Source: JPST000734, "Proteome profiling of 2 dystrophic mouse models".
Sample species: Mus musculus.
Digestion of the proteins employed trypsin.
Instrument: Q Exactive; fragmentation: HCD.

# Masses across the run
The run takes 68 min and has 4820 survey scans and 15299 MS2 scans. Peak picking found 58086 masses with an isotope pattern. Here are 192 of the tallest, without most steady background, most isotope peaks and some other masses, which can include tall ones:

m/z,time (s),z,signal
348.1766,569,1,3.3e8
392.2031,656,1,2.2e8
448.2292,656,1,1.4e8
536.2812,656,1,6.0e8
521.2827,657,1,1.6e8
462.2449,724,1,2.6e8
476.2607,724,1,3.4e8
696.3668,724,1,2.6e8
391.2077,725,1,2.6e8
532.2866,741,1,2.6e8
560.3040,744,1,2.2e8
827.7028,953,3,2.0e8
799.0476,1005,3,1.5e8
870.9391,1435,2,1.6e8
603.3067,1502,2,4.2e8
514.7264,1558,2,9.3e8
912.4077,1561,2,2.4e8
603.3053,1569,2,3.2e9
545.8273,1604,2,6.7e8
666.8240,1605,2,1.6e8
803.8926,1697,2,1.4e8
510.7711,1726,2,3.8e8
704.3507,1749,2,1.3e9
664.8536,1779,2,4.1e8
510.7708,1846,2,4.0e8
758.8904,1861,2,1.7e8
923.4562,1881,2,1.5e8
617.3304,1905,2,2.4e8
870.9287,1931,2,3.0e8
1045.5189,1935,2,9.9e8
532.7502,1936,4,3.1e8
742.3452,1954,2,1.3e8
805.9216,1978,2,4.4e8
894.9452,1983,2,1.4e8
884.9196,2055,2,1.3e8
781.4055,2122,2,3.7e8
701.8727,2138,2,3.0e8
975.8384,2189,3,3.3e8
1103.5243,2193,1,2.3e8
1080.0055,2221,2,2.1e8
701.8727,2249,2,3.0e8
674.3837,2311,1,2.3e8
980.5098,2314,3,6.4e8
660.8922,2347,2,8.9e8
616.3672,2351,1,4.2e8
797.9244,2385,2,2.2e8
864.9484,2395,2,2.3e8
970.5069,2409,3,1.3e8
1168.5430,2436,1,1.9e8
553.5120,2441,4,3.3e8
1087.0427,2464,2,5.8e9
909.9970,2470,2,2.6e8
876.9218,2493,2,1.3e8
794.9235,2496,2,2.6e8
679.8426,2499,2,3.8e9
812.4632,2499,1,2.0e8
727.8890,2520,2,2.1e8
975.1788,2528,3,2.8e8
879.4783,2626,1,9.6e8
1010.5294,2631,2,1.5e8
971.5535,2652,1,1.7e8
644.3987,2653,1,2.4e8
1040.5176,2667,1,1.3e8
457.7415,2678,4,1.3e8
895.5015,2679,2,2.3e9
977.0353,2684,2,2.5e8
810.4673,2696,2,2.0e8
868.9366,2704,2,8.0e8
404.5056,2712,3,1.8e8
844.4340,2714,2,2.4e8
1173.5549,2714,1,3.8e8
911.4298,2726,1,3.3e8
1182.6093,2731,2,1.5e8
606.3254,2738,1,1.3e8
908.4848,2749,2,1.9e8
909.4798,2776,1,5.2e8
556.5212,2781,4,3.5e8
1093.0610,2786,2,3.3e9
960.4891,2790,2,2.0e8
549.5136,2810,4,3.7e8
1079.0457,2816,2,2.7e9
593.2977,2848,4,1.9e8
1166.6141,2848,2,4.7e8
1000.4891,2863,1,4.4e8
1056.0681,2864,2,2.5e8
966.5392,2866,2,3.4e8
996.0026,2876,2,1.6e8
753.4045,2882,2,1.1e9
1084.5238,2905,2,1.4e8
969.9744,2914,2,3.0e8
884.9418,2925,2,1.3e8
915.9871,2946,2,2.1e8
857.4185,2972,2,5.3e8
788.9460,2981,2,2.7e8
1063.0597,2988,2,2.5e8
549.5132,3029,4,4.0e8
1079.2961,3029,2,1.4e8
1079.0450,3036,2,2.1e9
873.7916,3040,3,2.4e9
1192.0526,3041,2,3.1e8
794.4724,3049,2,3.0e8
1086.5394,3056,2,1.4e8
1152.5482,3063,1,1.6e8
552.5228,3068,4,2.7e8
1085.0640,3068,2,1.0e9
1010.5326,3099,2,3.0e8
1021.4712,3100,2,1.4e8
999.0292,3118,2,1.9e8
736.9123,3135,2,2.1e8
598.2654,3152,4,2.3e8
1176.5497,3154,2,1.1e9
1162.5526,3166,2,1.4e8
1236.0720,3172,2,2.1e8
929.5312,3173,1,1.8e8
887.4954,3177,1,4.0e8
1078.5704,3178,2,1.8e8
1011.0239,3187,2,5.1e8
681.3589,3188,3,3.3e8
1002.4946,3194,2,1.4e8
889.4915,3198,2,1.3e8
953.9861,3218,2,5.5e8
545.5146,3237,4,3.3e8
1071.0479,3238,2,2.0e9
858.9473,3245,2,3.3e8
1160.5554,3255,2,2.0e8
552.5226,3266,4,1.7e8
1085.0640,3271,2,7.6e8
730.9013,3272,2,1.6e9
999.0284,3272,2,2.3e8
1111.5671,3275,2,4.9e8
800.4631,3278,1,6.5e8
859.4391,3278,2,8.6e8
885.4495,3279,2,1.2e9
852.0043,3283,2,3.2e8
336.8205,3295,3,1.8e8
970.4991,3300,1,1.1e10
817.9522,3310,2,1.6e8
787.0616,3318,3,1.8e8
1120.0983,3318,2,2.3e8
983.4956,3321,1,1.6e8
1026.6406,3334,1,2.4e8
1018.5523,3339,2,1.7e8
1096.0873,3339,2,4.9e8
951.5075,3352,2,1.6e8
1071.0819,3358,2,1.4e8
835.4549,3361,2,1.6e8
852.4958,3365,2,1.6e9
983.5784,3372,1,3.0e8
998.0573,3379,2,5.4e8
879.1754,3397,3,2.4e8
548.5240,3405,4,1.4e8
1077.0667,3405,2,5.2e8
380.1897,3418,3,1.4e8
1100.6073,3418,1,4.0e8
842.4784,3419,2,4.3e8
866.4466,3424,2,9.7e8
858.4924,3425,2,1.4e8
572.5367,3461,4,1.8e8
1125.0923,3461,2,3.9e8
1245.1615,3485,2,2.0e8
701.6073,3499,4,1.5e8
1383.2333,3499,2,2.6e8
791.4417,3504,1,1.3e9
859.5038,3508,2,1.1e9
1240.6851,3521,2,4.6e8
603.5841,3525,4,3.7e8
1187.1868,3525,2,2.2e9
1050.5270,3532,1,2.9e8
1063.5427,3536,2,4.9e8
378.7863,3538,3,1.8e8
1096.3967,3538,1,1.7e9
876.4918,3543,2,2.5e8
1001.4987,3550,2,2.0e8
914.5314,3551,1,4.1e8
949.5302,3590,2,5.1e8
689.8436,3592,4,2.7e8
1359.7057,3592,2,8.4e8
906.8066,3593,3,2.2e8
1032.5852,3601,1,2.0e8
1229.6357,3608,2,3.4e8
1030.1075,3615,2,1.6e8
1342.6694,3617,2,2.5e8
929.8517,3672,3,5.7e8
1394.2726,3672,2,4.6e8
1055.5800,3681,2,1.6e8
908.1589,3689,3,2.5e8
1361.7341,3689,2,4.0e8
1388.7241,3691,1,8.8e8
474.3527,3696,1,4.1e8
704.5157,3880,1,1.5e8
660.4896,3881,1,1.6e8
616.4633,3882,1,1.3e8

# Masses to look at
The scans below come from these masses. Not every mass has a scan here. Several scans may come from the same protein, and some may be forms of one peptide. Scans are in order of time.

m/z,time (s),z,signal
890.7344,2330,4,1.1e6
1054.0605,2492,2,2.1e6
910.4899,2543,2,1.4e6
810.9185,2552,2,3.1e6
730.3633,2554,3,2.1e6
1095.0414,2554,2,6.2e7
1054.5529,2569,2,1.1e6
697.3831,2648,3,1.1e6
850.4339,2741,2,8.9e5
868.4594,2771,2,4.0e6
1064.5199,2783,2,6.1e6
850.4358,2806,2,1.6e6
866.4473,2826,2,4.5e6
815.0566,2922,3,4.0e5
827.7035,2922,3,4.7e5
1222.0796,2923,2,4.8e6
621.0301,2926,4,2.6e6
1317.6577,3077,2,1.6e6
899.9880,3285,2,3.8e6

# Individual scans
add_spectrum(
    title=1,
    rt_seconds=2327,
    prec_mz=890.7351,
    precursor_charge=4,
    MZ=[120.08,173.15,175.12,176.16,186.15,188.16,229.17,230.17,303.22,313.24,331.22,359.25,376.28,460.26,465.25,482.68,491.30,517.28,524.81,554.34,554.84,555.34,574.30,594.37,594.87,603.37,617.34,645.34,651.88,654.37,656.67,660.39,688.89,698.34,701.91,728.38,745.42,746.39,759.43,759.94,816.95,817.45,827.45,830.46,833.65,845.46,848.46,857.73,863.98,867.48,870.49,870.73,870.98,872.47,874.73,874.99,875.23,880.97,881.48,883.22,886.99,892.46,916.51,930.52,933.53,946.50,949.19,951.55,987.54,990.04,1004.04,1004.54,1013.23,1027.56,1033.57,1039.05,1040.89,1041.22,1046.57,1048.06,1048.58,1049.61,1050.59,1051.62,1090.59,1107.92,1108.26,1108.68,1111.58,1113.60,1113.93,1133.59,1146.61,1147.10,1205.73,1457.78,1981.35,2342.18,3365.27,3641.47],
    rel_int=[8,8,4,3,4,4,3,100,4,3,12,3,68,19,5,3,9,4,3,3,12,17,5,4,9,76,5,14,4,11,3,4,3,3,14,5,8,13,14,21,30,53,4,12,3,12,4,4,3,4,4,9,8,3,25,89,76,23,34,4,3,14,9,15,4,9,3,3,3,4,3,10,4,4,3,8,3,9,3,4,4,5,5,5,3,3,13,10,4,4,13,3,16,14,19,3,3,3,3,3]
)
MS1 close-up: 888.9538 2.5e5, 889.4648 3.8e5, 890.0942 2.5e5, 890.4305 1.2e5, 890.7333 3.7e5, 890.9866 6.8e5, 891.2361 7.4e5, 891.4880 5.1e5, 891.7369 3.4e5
Explained peaks:
m/z 120.08: imm. F
m/z 230.17: whole tag
m/z 303.22: a1
m/z 331.22: b1
m/z 359.25: y1-NH3
m/z 376.28: y1
m/z 460.26: b2
m/z 491.30: y2
m/z 517.28: b3
m/z 554.84: y5 2+
m/z 574.30: b4
m/z 594.37: y6-H2O 2+
m/z 603.37: y6 2+
m/z 617.34: a5
m/z 645.34: b5
m/z 651.88: y7-NH3 2+
m/z 654.37: y3
m/z 660.39: y7 2+
m/z 701.91: b10 2+
m/z 728.38: b6-H2O
m/z 746.39: b6
m/z 759.43: b11 2+
m/z 759.94: b11 2+ iso1
m/z 816.95: b12 2+
m/z 817.45: b12 2+ iso1
m/z 827.45: b7-H2O
m/z 830.46: int. PPK(+229.16)YD
m/z 845.46: b7
m/z 872.47: b13-NH3 2+
m/z 874.73: precursor-CH4SO 4+
m/z 874.99: precursor-CH4SO 4+ iso1
m/z 875.23: precursor-CH4SO 4+ iso2
m/z 880.97: b13 2+
m/z 881.48: b13 2+ iso1
m/z 930.52: b14 2+
m/z 946.50: b8
m/z 1004.04: b15 2+
m/z 1027.56: b9-H2O
m/z 1039.05: b16-NH3 2+
m/z 1108.68: y5
m/z 1205.73: y6
Hits: {"(+229.16)-TEGGATVTVK(+229.16)DDQVFSM(+15.99)NPPK(+229.16)YDK(+229.16)": "near certain"}
From: Myosin-4 (Myh4, Q5SX39)

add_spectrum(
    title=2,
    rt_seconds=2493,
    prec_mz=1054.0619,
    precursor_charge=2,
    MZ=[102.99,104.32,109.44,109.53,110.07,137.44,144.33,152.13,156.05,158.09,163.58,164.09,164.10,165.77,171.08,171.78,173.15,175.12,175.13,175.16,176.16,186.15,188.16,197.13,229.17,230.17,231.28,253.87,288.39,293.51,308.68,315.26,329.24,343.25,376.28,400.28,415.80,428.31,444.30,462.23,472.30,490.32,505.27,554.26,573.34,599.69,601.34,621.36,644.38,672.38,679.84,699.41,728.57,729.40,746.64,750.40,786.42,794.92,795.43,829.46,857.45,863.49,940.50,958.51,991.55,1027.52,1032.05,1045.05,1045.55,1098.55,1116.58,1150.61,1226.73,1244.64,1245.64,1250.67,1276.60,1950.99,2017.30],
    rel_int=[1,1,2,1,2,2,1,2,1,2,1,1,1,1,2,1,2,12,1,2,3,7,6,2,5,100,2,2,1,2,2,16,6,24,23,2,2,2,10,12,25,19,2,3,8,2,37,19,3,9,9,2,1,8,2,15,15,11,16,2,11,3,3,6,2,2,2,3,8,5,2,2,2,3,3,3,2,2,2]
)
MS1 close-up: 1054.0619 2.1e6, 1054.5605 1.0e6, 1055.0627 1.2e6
Explained peaks:
m/z 230.17: whole tag
m/z 315.26: a1
m/z 343.25: b1
m/z 376.28: y1
m/z 444.30: a2
m/z 472.30: b2
m/z 490.32: y2
m/z 573.34: a3
m/z 601.34: b3
m/z 621.36: y3
m/z 644.38: a4
m/z 672.38: b4
m/z 729.40: b5
m/z 750.40: y4
m/z 786.42: b6
m/z 829.46: a7
m/z 857.45: b7
m/z 863.49: y5
m/z 940.50: b8-H2O
m/z 958.51: b8
m/z 991.55: y6
m/z 1027.52: b9-H2O
m/z 1045.05: precursor-H2O 2+
m/z 1045.55: b9
m/z 1098.55: b10-H2O
m/z 1116.58: b10
m/z 1244.64: b11
m/z 1245.64: b11 iso1
m/z 1250.67: y9
Hits: {"(+229.16)-LEEAGGATSAQIEMNK(+229.16)": "near certain"}
From: Myosin-4 (Myh4, Q5SX39) (or a close relative)

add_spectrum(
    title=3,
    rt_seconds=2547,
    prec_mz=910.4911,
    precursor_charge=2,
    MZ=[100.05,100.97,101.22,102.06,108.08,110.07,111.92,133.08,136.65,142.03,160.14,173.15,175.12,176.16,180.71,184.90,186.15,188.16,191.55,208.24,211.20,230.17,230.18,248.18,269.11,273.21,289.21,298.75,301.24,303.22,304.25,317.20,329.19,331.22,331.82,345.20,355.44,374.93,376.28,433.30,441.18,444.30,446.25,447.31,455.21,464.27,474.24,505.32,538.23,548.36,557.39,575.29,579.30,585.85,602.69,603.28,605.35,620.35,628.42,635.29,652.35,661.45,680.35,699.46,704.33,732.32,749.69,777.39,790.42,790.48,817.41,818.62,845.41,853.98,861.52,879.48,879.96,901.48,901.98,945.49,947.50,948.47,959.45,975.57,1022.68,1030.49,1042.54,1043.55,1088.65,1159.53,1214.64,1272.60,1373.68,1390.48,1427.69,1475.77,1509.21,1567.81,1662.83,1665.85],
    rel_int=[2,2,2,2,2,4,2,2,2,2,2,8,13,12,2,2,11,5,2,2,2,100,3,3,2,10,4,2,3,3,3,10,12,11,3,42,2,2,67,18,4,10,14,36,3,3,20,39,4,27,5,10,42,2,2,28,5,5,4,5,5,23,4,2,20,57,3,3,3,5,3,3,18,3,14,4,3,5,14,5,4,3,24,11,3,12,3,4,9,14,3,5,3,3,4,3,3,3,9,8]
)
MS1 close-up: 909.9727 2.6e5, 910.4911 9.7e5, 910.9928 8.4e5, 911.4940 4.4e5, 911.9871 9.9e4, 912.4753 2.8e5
Explained peaks:
m/z 102.06: imm. E
m/z 230.17: whole tag
m/z 317.20: a1
m/z 345.20: b1
m/z 376.28: y1
m/z 446.25: a2
m/z 447.31: y2
m/z 474.24: b2
m/z 548.36: y3
m/z 575.29: a3
m/z 603.28: b3
m/z 661.45: y4
m/z 704.33: a4
m/z 732.32: b4
m/z 790.48: y5
m/z 817.41: a5
m/z 845.41: b5
m/z 861.52: y6
m/z 901.48: precursor-H2O 2+
m/z 901.98: precursor-NH3 2+
m/z 959.45: b6
m/z 975.57: y7
m/z 1030.49: b7
m/z 1088.65: y8
m/z 1159.53: b8
m/z 1475.77: y11
Hits: {"(+229.16)-DEEEINAELTAK(+229.16)": "near certain"}
From: Myosin-4 (Myh4, Q5SX39) (or a close relative)

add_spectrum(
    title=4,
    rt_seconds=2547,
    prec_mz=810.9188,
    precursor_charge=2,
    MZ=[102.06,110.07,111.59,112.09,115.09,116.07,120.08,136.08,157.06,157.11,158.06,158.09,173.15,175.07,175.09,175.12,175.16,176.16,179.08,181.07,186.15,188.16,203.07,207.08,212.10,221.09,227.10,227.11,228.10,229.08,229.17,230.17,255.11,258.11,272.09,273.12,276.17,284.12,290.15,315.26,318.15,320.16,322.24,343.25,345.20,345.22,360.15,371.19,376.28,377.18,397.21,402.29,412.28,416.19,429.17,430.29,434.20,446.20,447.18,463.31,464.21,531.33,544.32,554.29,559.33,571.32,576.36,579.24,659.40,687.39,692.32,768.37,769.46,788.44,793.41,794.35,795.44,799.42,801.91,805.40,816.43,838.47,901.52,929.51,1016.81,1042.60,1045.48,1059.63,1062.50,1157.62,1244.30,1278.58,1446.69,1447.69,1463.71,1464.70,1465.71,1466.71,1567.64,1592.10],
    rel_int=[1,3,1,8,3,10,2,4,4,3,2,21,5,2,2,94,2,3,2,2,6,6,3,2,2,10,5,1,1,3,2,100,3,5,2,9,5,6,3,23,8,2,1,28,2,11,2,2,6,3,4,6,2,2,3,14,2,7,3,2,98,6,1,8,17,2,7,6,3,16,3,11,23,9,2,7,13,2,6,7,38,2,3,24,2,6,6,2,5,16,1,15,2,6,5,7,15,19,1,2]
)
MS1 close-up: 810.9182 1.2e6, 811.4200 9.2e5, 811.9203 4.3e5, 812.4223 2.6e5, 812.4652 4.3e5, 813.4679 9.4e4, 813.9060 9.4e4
Explained peaks:
m/z 102.06: imm. E
m/z 112.09: imm. R-NH3
m/z 157.06: int. SS-H2O
m/z 157.11: y1-H2O
m/z 158.09: y1-NH3
m/z 175.07: int. SS
m/z 175.12: y1
m/z 203.07: int. DS
m/z 230.17: whole tag
m/z 258.11: int. EQ
m/z 273.12: y2-NH3
m/z 290.15: y2
m/z 315.26: a1
m/z 343.25: b1
m/z 360.15: y3-NH3
m/z 371.19: int. QEL
m/z 377.18: y3
m/z 402.29: a2
m/z 412.28: b2-H2O
m/z 430.29: b2
m/z 446.20: y4-H2O
m/z 447.18: y4-NH3
m/z 464.21: y4
m/z 531.33: a3
m/z 559.33: b3
m/z 579.24: y5
m/z 659.40: a4
m/z 687.39: b4
m/z 692.32: y6
m/z 788.44: a5
m/z 801.91: precursor-H2O 2+
m/z 805.40: y7
m/z 816.43: b5
m/z 901.52: a6
m/z 929.51: b6
m/z 1042.60: b7
m/z 1045.48: y9-NH3
m/z 1062.50: y9
m/z 1157.62: b8
m/z 1278.58: y11
Hits: {"(+229.16)-LSEQELLDSSDR": "near certain"}
From: a variant or close relative of Myosin-4 (Myh4, Q5SX39)

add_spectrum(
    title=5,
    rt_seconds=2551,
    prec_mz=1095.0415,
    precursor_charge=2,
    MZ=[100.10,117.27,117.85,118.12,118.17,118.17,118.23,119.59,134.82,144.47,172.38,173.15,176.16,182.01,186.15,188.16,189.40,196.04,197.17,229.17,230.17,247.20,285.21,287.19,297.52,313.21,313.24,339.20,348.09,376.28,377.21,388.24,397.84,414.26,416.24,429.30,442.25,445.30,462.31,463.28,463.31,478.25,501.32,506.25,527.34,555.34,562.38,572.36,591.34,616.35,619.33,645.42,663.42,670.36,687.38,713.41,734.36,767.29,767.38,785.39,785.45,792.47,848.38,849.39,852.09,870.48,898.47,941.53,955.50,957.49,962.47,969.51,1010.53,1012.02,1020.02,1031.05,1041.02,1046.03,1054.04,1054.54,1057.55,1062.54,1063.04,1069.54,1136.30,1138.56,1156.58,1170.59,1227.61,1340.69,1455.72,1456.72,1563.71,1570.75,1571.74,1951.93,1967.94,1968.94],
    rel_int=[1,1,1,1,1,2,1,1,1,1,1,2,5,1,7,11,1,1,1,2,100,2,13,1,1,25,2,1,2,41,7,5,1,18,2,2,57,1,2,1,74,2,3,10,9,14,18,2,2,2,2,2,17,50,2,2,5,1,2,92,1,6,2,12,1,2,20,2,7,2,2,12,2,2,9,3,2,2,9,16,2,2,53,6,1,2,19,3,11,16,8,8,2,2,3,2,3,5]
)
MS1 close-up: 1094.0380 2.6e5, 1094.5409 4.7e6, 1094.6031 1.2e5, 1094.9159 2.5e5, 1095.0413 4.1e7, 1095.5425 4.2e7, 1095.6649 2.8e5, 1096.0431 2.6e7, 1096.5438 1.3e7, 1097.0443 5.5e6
Explained peaks:
m/z 230.17: whole tag
m/z 376.28: y1
m/z 377.21: b1
m/z 442.25: b2-CH4SO
m/z 445.30: y2-H2O
m/z 463.31: y2
m/z 478.25: a2
m/z 506.25: b2
m/z 555.34: b3-CH4SO
m/z 562.38: y3
m/z 591.34: a3
m/z 619.33: b3
m/z 645.42: y4-H2O
m/z 663.42: y4
m/z 670.36: b4-CH4SO
m/z 734.36: b4
m/z 785.39: b5-CH4SO
m/z 792.47: y5
m/z 849.39: b5
m/z 898.47: b6-CH4SO
m/z 955.50: y6
m/z 962.47: b6
m/z 969.51: b7-CH4SO
m/z 1063.04: precursor-CH4SO 2+
m/z 1069.54: y7
m/z 1138.56: y8-H2O
m/z 1156.58: y8
m/z 1170.59: b9-CH4SO
m/z 1227.61: y9
m/z 1340.69: y10
m/z 1455.72: y11
m/z 1456.72: y11 iso1
m/z 1563.71: b12-CH4SO
m/z 1570.75: y12
m/z 1571.74: y12 iso1
Hits: {"(+229.16)-M(+15.99)EIDDLASNM(+31.99)ETVSK(+229.16)": "very likely"}
From: Myosin-4 (Myh4, Q5SX39)

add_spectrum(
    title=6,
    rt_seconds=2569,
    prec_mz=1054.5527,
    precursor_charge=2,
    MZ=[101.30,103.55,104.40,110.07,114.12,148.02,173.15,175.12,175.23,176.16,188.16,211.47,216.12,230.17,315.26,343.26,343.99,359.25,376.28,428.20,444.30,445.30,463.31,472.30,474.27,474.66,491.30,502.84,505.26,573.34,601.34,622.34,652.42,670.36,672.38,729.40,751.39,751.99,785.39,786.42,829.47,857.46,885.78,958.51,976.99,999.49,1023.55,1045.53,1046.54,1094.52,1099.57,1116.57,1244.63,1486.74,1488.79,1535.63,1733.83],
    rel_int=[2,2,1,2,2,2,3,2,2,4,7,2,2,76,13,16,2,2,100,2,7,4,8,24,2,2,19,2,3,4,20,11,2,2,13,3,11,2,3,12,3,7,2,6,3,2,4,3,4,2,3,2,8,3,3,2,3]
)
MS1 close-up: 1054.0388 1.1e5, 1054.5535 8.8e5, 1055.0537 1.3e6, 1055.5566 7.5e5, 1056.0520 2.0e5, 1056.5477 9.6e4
Against scan 2, the neutral mass is about 0.98 Da heavier. Shared peaks include scan 2's b5, b6, b7, b8, b9, b10, b11 and y1. Moved by the same mass: that scan's y2 to 491.30, y3 to 622.34, y4 to 751.39.
Explained peaks:
m/z 230.17: whole tag
m/z 315.26: a1
m/z 343.26: b1
m/z 359.25: y1-NH3
m/z 376.28: y1
m/z 444.30: a2
m/z 472.30: b2
m/z 474.27: y2-NH3
m/z 491.30: y2
m/z 573.34: a3
m/z 601.34: b3
m/z 622.34: y3
m/z 672.38: b4
m/z 729.40: b5
m/z 751.39: y4
m/z 786.42: b6
m/z 829.47: a7
m/z 857.46: b7
m/z 958.51: b8
m/z 1045.53: b9
m/z 1046.54: y7-NH3
m/z 1116.57: b10
m/z 1244.63: b11
m/z 1486.74: b13
Hits: {"(+229.16)-LEEAGGATSAQIEMN(+0.98)K(+229.16)": "near certain"}
From: Myosin-4 (Myh4, Q5SX39) (or a close relative)

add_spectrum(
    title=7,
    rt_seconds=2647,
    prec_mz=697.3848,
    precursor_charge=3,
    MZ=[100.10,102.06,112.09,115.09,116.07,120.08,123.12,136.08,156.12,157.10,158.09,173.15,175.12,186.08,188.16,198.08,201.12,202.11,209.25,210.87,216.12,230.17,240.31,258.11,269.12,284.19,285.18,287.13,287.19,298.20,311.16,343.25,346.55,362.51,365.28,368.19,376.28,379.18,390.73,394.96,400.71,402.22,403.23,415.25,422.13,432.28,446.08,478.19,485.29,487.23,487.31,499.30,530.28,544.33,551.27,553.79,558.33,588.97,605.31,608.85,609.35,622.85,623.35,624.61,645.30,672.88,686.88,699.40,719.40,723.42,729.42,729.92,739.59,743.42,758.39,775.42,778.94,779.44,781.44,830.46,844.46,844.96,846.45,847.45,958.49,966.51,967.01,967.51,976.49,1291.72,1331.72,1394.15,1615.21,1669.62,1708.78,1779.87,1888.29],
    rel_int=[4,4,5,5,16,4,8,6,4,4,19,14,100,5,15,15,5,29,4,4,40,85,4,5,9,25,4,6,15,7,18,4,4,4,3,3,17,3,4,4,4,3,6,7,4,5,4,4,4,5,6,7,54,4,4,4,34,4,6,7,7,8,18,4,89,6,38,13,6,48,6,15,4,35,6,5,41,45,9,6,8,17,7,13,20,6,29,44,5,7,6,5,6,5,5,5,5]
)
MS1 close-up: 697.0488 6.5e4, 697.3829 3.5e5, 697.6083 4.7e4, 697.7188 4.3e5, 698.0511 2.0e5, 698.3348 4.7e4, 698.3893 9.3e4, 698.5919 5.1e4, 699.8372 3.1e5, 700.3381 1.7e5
Explained peaks:
m/z 102.06: imm. E
m/z 112.09: imm. R-NH3
m/z 158.09: y1-NH3
m/z 175.12: y1
m/z 230.17: whole tag
m/z 258.11: int. EQ
m/z 287.13: y2-NH3
m/z 287.19: b1
m/z 403.23: y3
m/z 415.25: b2
m/z 487.31: int. K(+229.16)E
m/z 530.28: b3
m/z 558.33: b6 2+
m/z 605.31: y5
m/z 622.85: b7 2+
m/z 645.30: b4
m/z 686.88: b8 2+
m/z 723.42: y10 2+
m/z 743.42: b9 2+
m/z 758.39: b5
m/z 778.94: b10 2+
m/z 779.44: b10 2+ iso1
m/z 844.46: b11 2+
m/z 846.45: y7
Hits: {"(+229.16)-GQDDLK(+229.16)EQLAMVER": "near certain"}
From: Myosin-4 (Myh4, Q5SX39)

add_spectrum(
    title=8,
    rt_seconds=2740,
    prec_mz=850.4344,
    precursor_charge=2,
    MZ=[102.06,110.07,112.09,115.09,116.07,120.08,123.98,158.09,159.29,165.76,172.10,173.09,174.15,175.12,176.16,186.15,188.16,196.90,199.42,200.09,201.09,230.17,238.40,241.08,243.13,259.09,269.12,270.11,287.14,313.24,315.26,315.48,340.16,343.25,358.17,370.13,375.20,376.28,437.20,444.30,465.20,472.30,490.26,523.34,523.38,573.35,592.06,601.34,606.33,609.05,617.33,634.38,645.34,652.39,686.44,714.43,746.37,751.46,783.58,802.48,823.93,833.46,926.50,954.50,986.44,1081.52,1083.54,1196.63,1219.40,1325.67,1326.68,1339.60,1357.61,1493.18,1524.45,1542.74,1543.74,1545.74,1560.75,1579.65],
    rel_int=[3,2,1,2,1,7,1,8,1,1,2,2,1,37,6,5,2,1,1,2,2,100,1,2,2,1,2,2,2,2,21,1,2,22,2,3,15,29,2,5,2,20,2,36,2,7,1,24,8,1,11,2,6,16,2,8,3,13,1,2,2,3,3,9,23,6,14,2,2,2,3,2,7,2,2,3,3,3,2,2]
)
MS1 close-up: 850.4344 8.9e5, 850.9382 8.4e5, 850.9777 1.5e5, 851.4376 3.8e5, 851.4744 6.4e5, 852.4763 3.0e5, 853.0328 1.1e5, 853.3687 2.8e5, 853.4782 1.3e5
Explained peaks:
m/z 102.06: imm. E
m/z 112.09: imm. R-NH3
m/z 158.09: y1-NH3
m/z 173.09: int. EA-CO
m/z 175.12: y1
m/z 201.09: int. EA
m/z 230.17: whole tag
m/z 241.08: int. E(-18.01)E
m/z 243.13: int. EL
m/z 259.09: int. EE
m/z 287.14: y2-NH3
m/z 315.26: a1
m/z 343.25: b1
m/z 358.17: y3-NH3
m/z 370.13: int. E(-18.01)EE
m/z 375.20: y3
m/z 444.30: a2
m/z 472.30: b2
m/z 573.35: a3
m/z 601.34: b3
m/z 617.33: y5
m/z 714.43: b4
m/z 746.37: y6
m/z 926.50: a6
m/z 954.50: b6
m/z 986.44: y8
m/z 1081.52: y9-H2O
m/z 1083.54: b7
m/z 1196.63: b8
m/z 1325.67: b9
m/z 1326.68: b9 iso1
m/z 1339.60: y11-H2O
m/z 1357.61: y11
Hits: {"(+229.16)-IEELE(-18.01)EEIEAER": "long shot", "(+229.16)-IEELE(-18.01)EELEAER": "long shot", "(+229.16)-IEELEE(-18.01)EIEAER": "long shot"}
From: Myosin-4 (Myh4, Q5SX39) (or a close relative)

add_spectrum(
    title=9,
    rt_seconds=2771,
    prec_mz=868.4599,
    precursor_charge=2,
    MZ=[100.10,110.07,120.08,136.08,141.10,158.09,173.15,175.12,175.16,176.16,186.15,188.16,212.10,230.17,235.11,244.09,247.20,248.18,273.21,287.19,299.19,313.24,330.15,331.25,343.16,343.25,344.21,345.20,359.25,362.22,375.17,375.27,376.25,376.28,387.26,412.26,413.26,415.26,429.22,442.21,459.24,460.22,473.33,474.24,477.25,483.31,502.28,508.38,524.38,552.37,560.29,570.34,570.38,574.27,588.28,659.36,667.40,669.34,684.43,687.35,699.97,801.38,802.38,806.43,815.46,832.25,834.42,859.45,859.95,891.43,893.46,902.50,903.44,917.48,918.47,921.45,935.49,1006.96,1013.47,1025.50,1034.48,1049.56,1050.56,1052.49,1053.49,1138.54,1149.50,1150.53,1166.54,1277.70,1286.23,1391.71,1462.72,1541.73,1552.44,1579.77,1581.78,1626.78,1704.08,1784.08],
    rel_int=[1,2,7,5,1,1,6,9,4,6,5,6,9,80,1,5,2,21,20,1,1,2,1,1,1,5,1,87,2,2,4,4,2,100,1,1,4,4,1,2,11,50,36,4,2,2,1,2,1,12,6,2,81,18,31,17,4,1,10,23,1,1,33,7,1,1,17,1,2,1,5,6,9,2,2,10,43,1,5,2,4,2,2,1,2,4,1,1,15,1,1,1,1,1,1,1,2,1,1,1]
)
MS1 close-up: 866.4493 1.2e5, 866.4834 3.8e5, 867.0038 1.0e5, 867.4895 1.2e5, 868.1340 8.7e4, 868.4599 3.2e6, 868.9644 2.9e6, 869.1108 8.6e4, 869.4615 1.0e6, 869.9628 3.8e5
Explained peaks:
m/z 120.08: imm. F
m/z 212.10: int. NP
m/z 230.17: whole tag
m/z 235.11: int. FS
m/z 244.09: int. DQ
m/z 343.16: int. DQV
m/z 345.20: b1
m/z 359.25: y1-NH3
m/z 376.28: y1
m/z 442.21: b2-H2O
m/z 460.22: b2
m/z 473.33: y2
m/z 552.37: y3-H2O
m/z 560.29: a3
m/z 570.38: y3
m/z 588.28: b3
m/z 659.36: a4
m/z 667.40: y4-NH3
m/z 669.34: b4-H2O
m/z 684.43: y4
m/z 687.35: b4
m/z 806.43: a5
m/z 815.46: y5
m/z 834.42: b5
m/z 859.45: precursor-H2O 2+
m/z 859.95: precursor-NH3 2+
m/z 893.46: a6
m/z 902.50: y6
m/z 903.44: b6-H2O
m/z 921.45: b6
m/z 1034.48: b7-H2O
m/z 1049.56: y7
m/z 1050.56: y7 iso1
m/z 1052.49: b7
m/z 1138.54: a8
m/z 1149.50: b8-NH3
m/z 1166.54: b8
Hits: {"(+229.16)-DDQVFSMNPPK(+229.16)": "near certain"}
From: Myosin-4 (Myh4, Q5SX39)
Probable co-eluting peptide: (+229.16)-GGDDLDPNYVLSSR [z=2] - y1 175.12, b2 344.21, b3 459.24, b4 574.27, b6 802.38, y8 935.49, b8 1013.47

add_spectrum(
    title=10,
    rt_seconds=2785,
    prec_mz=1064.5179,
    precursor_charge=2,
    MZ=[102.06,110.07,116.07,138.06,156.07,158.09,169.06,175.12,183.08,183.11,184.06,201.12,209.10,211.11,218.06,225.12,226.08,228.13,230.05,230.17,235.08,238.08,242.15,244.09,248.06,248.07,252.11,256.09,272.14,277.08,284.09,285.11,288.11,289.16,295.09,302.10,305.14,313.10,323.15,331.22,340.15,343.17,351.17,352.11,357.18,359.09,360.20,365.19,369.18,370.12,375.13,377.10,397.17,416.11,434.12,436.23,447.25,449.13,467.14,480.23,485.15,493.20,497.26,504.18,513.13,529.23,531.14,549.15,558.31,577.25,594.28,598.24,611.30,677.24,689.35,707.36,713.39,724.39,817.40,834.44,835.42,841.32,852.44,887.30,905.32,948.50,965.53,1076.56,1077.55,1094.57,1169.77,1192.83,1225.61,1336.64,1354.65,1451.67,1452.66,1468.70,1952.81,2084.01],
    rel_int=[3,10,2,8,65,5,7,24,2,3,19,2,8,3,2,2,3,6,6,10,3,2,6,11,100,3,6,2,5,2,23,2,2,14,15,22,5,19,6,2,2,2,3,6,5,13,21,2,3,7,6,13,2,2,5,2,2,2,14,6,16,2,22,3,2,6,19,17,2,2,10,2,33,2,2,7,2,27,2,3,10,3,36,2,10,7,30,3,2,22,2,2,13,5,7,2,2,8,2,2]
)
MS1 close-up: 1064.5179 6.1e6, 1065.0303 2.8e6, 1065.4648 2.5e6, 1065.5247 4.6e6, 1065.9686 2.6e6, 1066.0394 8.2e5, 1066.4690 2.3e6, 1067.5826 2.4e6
Explained peaks:
m/z 102.06: imm. E
m/z 110.07: imm. H
m/z 158.09: y1-NH3
m/z 175.12: y1
m/z 230.17: whole tag
m/z 272.14: y2-NH3
m/z 289.16: y2
m/z 323.15: int. NHA
m/z 331.22: a1
m/z 343.17: y3-NH3
m/z 357.18: int. LNE
m/z 360.20: y3
m/z 365.19: int. LNH
m/z 436.23: int. LNHA
m/z 480.23: y4-NH3
m/z 497.26: y4
m/z 594.28: y5-NH3
m/z 611.30: y5
m/z 707.36: y6-NH3
m/z 724.39: y6
m/z 835.42: y7-NH3
m/z 852.44: y7
m/z 948.50: y8-NH3
m/z 965.53: y8
m/z 1076.56: y9-H2O
m/z 1077.55: y9-NH3
m/z 1094.57: y9
Hits: {"(+229.16)-EGDLNEM(+15.99)EIQLNHANR": "near certain"}
From: Myosin-4 (Myh4, Q5SX39) (or a close relative)

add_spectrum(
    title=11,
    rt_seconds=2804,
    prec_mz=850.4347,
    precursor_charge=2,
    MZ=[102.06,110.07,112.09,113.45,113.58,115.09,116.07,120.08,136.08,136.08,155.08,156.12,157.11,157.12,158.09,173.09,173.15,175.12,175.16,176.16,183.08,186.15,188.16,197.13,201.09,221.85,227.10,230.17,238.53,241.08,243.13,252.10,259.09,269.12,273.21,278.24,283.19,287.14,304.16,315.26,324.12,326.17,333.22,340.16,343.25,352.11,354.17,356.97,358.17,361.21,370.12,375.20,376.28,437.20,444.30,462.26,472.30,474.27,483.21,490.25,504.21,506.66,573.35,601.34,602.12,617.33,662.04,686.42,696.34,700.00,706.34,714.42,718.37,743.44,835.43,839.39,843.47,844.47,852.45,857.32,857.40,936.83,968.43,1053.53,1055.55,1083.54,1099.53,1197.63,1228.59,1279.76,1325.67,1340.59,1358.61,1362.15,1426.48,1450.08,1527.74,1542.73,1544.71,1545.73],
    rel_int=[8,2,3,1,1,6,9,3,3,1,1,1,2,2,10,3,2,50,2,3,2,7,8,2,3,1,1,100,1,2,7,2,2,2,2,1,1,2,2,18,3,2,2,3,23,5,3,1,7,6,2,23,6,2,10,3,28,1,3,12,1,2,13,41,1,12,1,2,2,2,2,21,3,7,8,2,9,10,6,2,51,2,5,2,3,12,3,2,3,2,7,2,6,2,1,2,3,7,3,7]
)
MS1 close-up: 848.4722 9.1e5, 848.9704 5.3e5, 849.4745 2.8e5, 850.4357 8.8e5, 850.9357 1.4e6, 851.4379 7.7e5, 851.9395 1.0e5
Explained peaks:
m/z 102.06: imm. E
m/z 112.09: imm. R-NH3
m/z 157.11: y1-H2O
m/z 158.09: y1-NH3
m/z 173.09: int. EA-CO
m/z 175.12: y1
m/z 183.08: int. EA-H2O
m/z 201.09: int. EA
m/z 230.17: whole tag
m/z 241.08: int. EE(-18.01)
m/z 243.13: int. EL
m/z 259.09: int. EE
m/z 287.14: y2-NH3
m/z 304.16: y2
m/z 315.26: a1
m/z 343.25: b1
m/z 352.11: int. EE(-18.01)E-H2O
m/z 354.17: int. LEE(-18.01)
m/z 358.17: y3-NH3
m/z 370.12: int. EE(-18.01)E
m/z 375.20: y3
m/z 444.30: a2
m/z 472.30: b2
m/z 483.21: int. ELEE(-18.01)
m/z 573.35: a3
m/z 601.34: b3
m/z 617.33: y5
m/z 686.42: a4
m/z 714.42: b4
m/z 839.39: y7-H2O
m/z 843.47: b5
m/z 844.47: b5 iso1
m/z 857.40: y7
m/z 968.43: y8-H2O
m/z 1055.55: a7
m/z 1083.54: b7
m/z 1099.53: y9
m/z 1325.67: b9
m/z 1340.59: y11-NH3
Hits: {"(+229.16)-IEELEE(-18.01)EIEAER": "long shot", "(+229.16)-IEELEE(-18.01)ELEAER": "long shot", "(+229.16)-IEELEEE(-18.01)IEAER": "long shot"}
From: Myosin-4 (Myh4, Q5SX39) (or a close relative)

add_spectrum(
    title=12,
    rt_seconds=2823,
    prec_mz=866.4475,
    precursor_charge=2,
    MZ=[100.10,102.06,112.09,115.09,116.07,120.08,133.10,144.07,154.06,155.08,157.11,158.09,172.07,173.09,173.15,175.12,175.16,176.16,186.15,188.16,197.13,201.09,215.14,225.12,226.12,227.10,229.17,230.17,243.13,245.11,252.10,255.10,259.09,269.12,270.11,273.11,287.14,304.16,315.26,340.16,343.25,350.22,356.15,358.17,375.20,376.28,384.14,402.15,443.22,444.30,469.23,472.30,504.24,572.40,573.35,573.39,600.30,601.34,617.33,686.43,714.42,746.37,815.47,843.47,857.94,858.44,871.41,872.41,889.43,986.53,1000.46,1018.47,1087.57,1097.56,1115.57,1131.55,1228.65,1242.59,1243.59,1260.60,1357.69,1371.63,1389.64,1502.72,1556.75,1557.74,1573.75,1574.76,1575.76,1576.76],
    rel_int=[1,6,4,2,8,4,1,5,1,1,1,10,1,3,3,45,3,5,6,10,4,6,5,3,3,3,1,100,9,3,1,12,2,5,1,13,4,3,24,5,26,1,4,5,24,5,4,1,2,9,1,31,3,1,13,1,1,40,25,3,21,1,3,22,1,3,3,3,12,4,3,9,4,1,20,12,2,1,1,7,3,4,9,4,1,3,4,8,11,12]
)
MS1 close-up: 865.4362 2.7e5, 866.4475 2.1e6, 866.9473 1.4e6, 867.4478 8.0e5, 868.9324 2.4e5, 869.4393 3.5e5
Explained peaks:
m/z 102.06: imm. E
m/z 112.09: imm. R-NH3
m/z 157.11: y1-H2O
m/z 158.09: y1-NH3
m/z 173.09: int. EA-CO
m/z 175.12: y1
m/z 201.09: int. EA
m/z 215.14: int. EL-CO
m/z 225.12: int. EL-H2O
m/z 230.17: whole tag
m/z 243.13: int. EL
m/z 245.11: int. EE(+14.02)-CO
m/z 255.10: int. EE(+14.02)-H2O
m/z 259.09: int. EE
m/z 273.11: int. EE(+14.02)
m/z 287.14: y2-NH3
m/z 304.16: y2
m/z 315.26: a1
m/z 343.25: b1
m/z 358.17: y3-NH3
m/z 375.20: y3
m/z 384.14: int. EE(+14.02)E-H2O
m/z 402.15: int. EE(+14.02)E
m/z 443.22: int. EIEA
m/z 444.30: a2
m/z 472.30: b2
m/z 504.24: y4
m/z 573.35: a3
m/z 600.30: y5-NH3
m/z 601.34: b3
m/z 617.33: y5
m/z 686.43: a4
m/z 714.42: b4
m/z 746.37: y6
m/z 815.47: a5
m/z 843.47: b5
m/z 871.41: y7-H2O
m/z 889.43: y7
m/z 986.53: b6
m/z 1000.46: y8-H2O
m/z 1018.47: y8
m/z 1087.57: a7
m/z 1097.56: b7-H2O
m/z 1115.57: b7
m/z 1131.55: y9
m/z 1228.65: b8
m/z 1242.59: y10-H2O
m/z 1243.59: y10-H2O iso1
m/z 1260.60: y10
m/z 1357.69: b9
m/z 1371.63: y11-H2O
m/z 1389.64: y11
Hits: {"(+229.16)-IEELEE(+14.02)EIEAER": "toss-up", "(+229.16)-IEELEE(+14.02)ELEAER": "toss-up"}
Leucine and isoleucine cannot be told apart here.
From: Myosin-4 (Myh4, Q5SX39) (or a close relative)

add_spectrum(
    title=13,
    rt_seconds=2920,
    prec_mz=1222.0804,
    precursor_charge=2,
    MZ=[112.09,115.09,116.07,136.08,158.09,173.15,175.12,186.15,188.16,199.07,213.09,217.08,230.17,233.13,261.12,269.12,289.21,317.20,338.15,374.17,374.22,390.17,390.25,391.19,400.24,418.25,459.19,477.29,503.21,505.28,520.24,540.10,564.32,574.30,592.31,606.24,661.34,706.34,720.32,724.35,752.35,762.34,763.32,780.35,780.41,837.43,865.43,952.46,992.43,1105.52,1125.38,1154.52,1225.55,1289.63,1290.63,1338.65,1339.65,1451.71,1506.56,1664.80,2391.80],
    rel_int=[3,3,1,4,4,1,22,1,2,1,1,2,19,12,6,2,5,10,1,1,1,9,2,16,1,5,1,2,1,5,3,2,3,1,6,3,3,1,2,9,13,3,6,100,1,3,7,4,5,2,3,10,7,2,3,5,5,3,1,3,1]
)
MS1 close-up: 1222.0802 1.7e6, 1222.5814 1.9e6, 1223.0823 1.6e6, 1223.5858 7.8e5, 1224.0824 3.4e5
Explained peaks:
m/z 112.09: imm. R-NH3
m/z 136.08: imm. Y
m/z 158.09: y1-NH3
m/z 175.12: y1
m/z 199.07: int. ES-H2O
m/z 213.09: int. PD
m/z 217.08: int. ES
m/z 230.17: whole tag
m/z 233.13: int. PY-CO
m/z 261.12: int. PY
m/z 289.21: a1
m/z 317.20: b1
m/z 374.17: y3-NH3
m/z 390.17: int. PYE
m/z 390.25: a2
m/z 391.19: y3
m/z 400.24: b2-H2O
m/z 418.25: b2
m/z 477.29: a3
m/z 503.21: y4-NH3
m/z 505.28: b3
m/z 520.24: y4
m/z 564.32: a4
m/z 574.30: b4-H2O
m/z 592.31: b4
m/z 606.24: int. PYESE
m/z 724.35: a5
m/z 752.35: b5
m/z 762.34: y6-H2O
m/z 763.32: y6-NH3
m/z 780.35: y6
m/z 837.43: a6
m/z 865.43: b6
m/z 952.46: b7
m/z 992.43: y8
m/z 1105.52: y9
m/z 1154.52: b9
m/z 1225.55: b10
m/z 1289.63: y11
m/z 1338.65: b11
m/z 1339.65: b11 iso1
Hits: {"(+229.16)-STSSC(+57.02)ISSDALLPDPYESER": "near certain"}
From: Histone-lysine N-methyltransferase SETD7 (Setd7, Q8VHL1)

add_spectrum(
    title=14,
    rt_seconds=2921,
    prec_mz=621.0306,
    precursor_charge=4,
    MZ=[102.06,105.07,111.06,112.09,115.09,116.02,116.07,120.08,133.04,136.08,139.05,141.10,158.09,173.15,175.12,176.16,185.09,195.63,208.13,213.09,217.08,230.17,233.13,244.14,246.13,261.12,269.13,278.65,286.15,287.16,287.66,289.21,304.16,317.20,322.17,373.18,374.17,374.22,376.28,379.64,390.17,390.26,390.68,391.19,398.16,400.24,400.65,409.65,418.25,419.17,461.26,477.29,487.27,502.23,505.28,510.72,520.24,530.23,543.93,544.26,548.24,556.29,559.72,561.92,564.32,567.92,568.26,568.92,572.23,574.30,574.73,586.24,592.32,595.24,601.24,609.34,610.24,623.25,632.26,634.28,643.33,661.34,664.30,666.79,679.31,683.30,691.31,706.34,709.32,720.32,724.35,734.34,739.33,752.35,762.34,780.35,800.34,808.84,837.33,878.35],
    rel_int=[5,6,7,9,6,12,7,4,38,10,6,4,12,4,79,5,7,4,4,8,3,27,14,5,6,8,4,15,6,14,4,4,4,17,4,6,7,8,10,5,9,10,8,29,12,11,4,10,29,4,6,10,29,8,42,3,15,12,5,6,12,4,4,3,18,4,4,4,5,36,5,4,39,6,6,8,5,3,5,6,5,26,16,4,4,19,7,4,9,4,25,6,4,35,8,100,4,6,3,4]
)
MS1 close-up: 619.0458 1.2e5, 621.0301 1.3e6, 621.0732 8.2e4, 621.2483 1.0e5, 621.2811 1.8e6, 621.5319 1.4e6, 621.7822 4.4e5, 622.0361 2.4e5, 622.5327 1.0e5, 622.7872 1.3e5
Relative to scan 13, the neutral mass is about 37.95 Da heavier. Shared peaks include scan 13's b2, b3, b4, b5, y1, y3, y4 and y6.
Explained peaks:
m/z 102.06: imm. E
m/z 112.09: imm. R-NH3
m/z 133.04: imm. C(cam)
m/z 136.08: imm. Y
m/z 158.09: y1-NH3
m/z 175.12: y1
m/z 217.08: int. ES
m/z 230.17: whole tag
m/z 233.13: int. PY-CO
m/z 261.12: int. PY
m/z 286.15: y2-H2O
m/z 289.21: a1
m/z 304.16: y2
m/z 317.20: b1
m/z 373.18: y3-H2O
m/z 374.17: y3-NH3
m/z 390.17: int. PYE
m/z 390.26: a2
m/z 390.68: y6 2+
m/z 391.19: y3
m/z 400.24: b2-H2O
m/z 418.25: b2
m/z 477.29: a3
m/z 487.27: b3-H2O
m/z 502.23: y4-H2O
m/z 505.28: b3
m/z 520.24: y4
m/z 564.32: a4
m/z 572.23: y9 2+
m/z 574.30: b4-H2O
m/z 592.32: b4
m/z 664.30: y11 2+
m/z 683.30: y5
m/z 724.35: a5
m/z 734.34: b5-H2O
m/z 752.35: b5
m/z 762.34: y6-H2O
m/z 780.35: y6
m/z 800.34: y14-NH3 2+
m/z 808.84: y14 2+
Hits: {"(+229.16)-STSSC(+57.02)ISSDALLPDPYESER, carrying a calcium ion in place of two protons (+37.947 Da) at an undetermined site": "very likely"}
From: Histone-lysine N-methyltransferase SETD7 (Setd7, Q8VHL1)

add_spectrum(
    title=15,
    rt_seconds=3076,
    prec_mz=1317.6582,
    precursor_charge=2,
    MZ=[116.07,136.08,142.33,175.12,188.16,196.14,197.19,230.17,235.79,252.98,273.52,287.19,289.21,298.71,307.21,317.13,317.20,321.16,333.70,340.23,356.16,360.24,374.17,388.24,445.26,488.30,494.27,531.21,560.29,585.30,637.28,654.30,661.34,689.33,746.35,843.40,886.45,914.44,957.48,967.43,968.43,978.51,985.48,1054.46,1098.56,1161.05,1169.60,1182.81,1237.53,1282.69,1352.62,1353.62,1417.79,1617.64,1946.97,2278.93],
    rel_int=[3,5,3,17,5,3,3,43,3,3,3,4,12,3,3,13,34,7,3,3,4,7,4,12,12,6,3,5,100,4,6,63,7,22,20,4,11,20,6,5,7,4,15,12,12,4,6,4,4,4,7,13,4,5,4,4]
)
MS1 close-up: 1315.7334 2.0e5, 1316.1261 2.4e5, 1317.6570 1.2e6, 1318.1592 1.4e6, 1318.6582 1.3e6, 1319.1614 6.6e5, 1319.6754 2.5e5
Explained peaks:
m/z 136.08: imm. Y
m/z 175.12: y1
m/z 230.17: whole tag
m/z 289.21: a1
m/z 317.13: int. C(+57.02)GV
m/z 317.20: b1
m/z 321.16: y2-NH3
m/z 360.24: a2
m/z 388.24: b2
m/z 445.26: b3
m/z 494.27: y4
m/z 560.29: b4
m/z 637.28: y5-NH3
m/z 654.30: y5
m/z 661.34: a5
m/z 689.33: b5
m/z 746.35: b6
m/z 843.40: b7
m/z 886.45: a8
m/z 914.44: b8
m/z 957.48: a9
m/z 967.43: y8
m/z 985.48: b9
m/z 1054.46: y9
m/z 1098.56: b10
m/z 1169.60: b11
m/z 1282.69: b12
m/z 1352.62: y12
Hits: {"(+229.16)-SAGDEGPAALAIVQASPTDC(+57.02)GVYR": "near certain"}
From: Alpha-protein kinase 3 (Alpk3, Q924C5)

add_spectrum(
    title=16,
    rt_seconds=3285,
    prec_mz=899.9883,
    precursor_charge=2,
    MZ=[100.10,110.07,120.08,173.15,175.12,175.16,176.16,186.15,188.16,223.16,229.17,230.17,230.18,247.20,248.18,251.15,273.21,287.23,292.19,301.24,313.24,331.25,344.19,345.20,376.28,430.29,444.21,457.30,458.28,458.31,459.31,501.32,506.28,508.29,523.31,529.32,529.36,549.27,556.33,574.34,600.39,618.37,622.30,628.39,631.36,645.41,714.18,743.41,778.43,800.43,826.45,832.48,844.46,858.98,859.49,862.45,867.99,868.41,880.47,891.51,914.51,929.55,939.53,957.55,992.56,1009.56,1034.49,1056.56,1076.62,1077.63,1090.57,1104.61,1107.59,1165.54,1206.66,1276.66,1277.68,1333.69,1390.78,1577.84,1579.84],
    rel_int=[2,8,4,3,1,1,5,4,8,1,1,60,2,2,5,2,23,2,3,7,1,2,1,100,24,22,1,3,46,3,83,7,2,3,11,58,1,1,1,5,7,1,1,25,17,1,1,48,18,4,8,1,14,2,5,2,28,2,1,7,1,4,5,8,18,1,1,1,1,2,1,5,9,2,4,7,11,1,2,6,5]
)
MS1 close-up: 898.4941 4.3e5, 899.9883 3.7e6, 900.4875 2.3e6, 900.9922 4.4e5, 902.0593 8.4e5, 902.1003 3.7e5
Explained peaks:
m/z 120.08: imm. F
m/z 230.17: whole tag
m/z 345.20: b1
m/z 376.28: y1
m/z 430.29: a2
m/z 458.28: b2
m/z 459.31: y2-CH4SO
m/z 501.32: a3
m/z 506.28: y2-NH3
m/z 523.31: y2
m/z 529.32: b3
m/z 574.34: y3-CH4SO
m/z 600.39: a4
m/z 628.39: b4
m/z 631.36: y4-CH4SO
m/z 743.41: b5
m/z 778.43: y5-CH4SO
m/z 826.45: b6-H2O
m/z 844.46: b6
m/z 867.99: precursor-CH4SO 2+
m/z 891.51: y6-CH4SO
m/z 929.55: a7
m/z 939.53: b7-H2O
m/z 957.55: b7
m/z 992.56: y7-CH4SO
m/z 1056.56: y7
m/z 1076.62: a8
m/z 1104.61: b8
m/z 1107.59: y8-CH4SO
m/z 1206.66: y9-CH4SO
m/z 1276.66: b10
m/z 1390.78: y11-CH4SO
Hits: {"(+229.16)-DIAVDTLFGDM(+15.99)K(+229.16)": "near certain"}
From: Nuclear prelamin A recognition factor (Narf, Q9CYQ7)

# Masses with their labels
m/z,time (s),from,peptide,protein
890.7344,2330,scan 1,(+229.16)-TEGGATVTVK(+229.16)DDQVFSM(+15.99)NPPK(+229.16)YDK(+229.16),Myh4
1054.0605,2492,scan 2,(+229.16)-LEEAGGATSAQIEMNK(+229.16),Myh4 (or a close relative)
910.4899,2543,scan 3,(+229.16)-DEEEINAELTAK(+229.16),Myh4 (or a close relative)
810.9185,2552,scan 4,(+229.16)-LSEQELLDSSDR,a variant or close relative of Myh4
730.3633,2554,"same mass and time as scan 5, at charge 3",(+229.16)-M(+15.99)EIDDLASNM(+31.99)ETVSK(+229.16),Myh4
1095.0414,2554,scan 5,(+229.16)-M(+15.99)EIDDLASNM(+31.99)ETVSK(+229.16),Myh4
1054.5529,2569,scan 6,(+229.16)-LEEAGGATSAQIEMN(+0.98)K(+229.16),Myh4 (or a close relative)
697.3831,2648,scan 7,(+229.16)-GQDDLK(+229.16)EQLAMVER,Myh4
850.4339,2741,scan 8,(+229.16)-IEELE(-18.01)EEIEAER (site uncertain),Myh4 (or a close relative)
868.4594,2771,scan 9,(+229.16)-DDQVFSMNPPK(+229.16),Myh4
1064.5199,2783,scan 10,(+229.16)-EGDLNEM(+15.99)EIQLNHANR,Myh4 (or a close relative)
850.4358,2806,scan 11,(+229.16)-IEELEE(-18.01)EIEAER (site uncertain),Myh4 (or a close relative)
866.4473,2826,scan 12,(+229.16)-IEELEE(+14.02)EIEAER (I or L uncertain),Myh4 (or a close relative)
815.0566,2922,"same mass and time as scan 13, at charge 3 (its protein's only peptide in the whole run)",(+229.16)-STSSC(+57.02)ISSDALLPDPYESER,Setd7 (rests on one peptide)
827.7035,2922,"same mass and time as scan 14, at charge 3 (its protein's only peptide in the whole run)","(+229.16)-STSSC(+57.02)ISSDALLPDPYESER plus a calcium ion in place of two protons (+37.947 Da), site not determined",Setd7 (rests on one peptide)
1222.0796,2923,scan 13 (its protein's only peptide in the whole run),(+229.16)-STSSC(+57.02)ISSDALLPDPYESER,Setd7 (rests on one peptide)
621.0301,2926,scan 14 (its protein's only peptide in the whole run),"(+229.16)-STSSC(+57.02)ISSDALLPDPYESER and a calcium ion in place of two protons (+37.947 Da), position not fixed by the fragments",Setd7 (rests on one peptide)
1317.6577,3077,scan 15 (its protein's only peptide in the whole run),(+229.16)-SAGDEGPAALAIVQASPTDC(+57.02)GVYR,Alpk3 (rests on one peptide)
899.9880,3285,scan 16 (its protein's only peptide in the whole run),(+229.16)-DIAVDTLFGDM(+15.99)K(+229.16),Narf (rests on one peptide)

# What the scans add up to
- Scans 1, 2, 3, 4, 5, 6, 7, 8, 9, 10, 11 and 12: 9 peptides of Myosin-4 (Myh4, Q5SX39) or of its close relatives.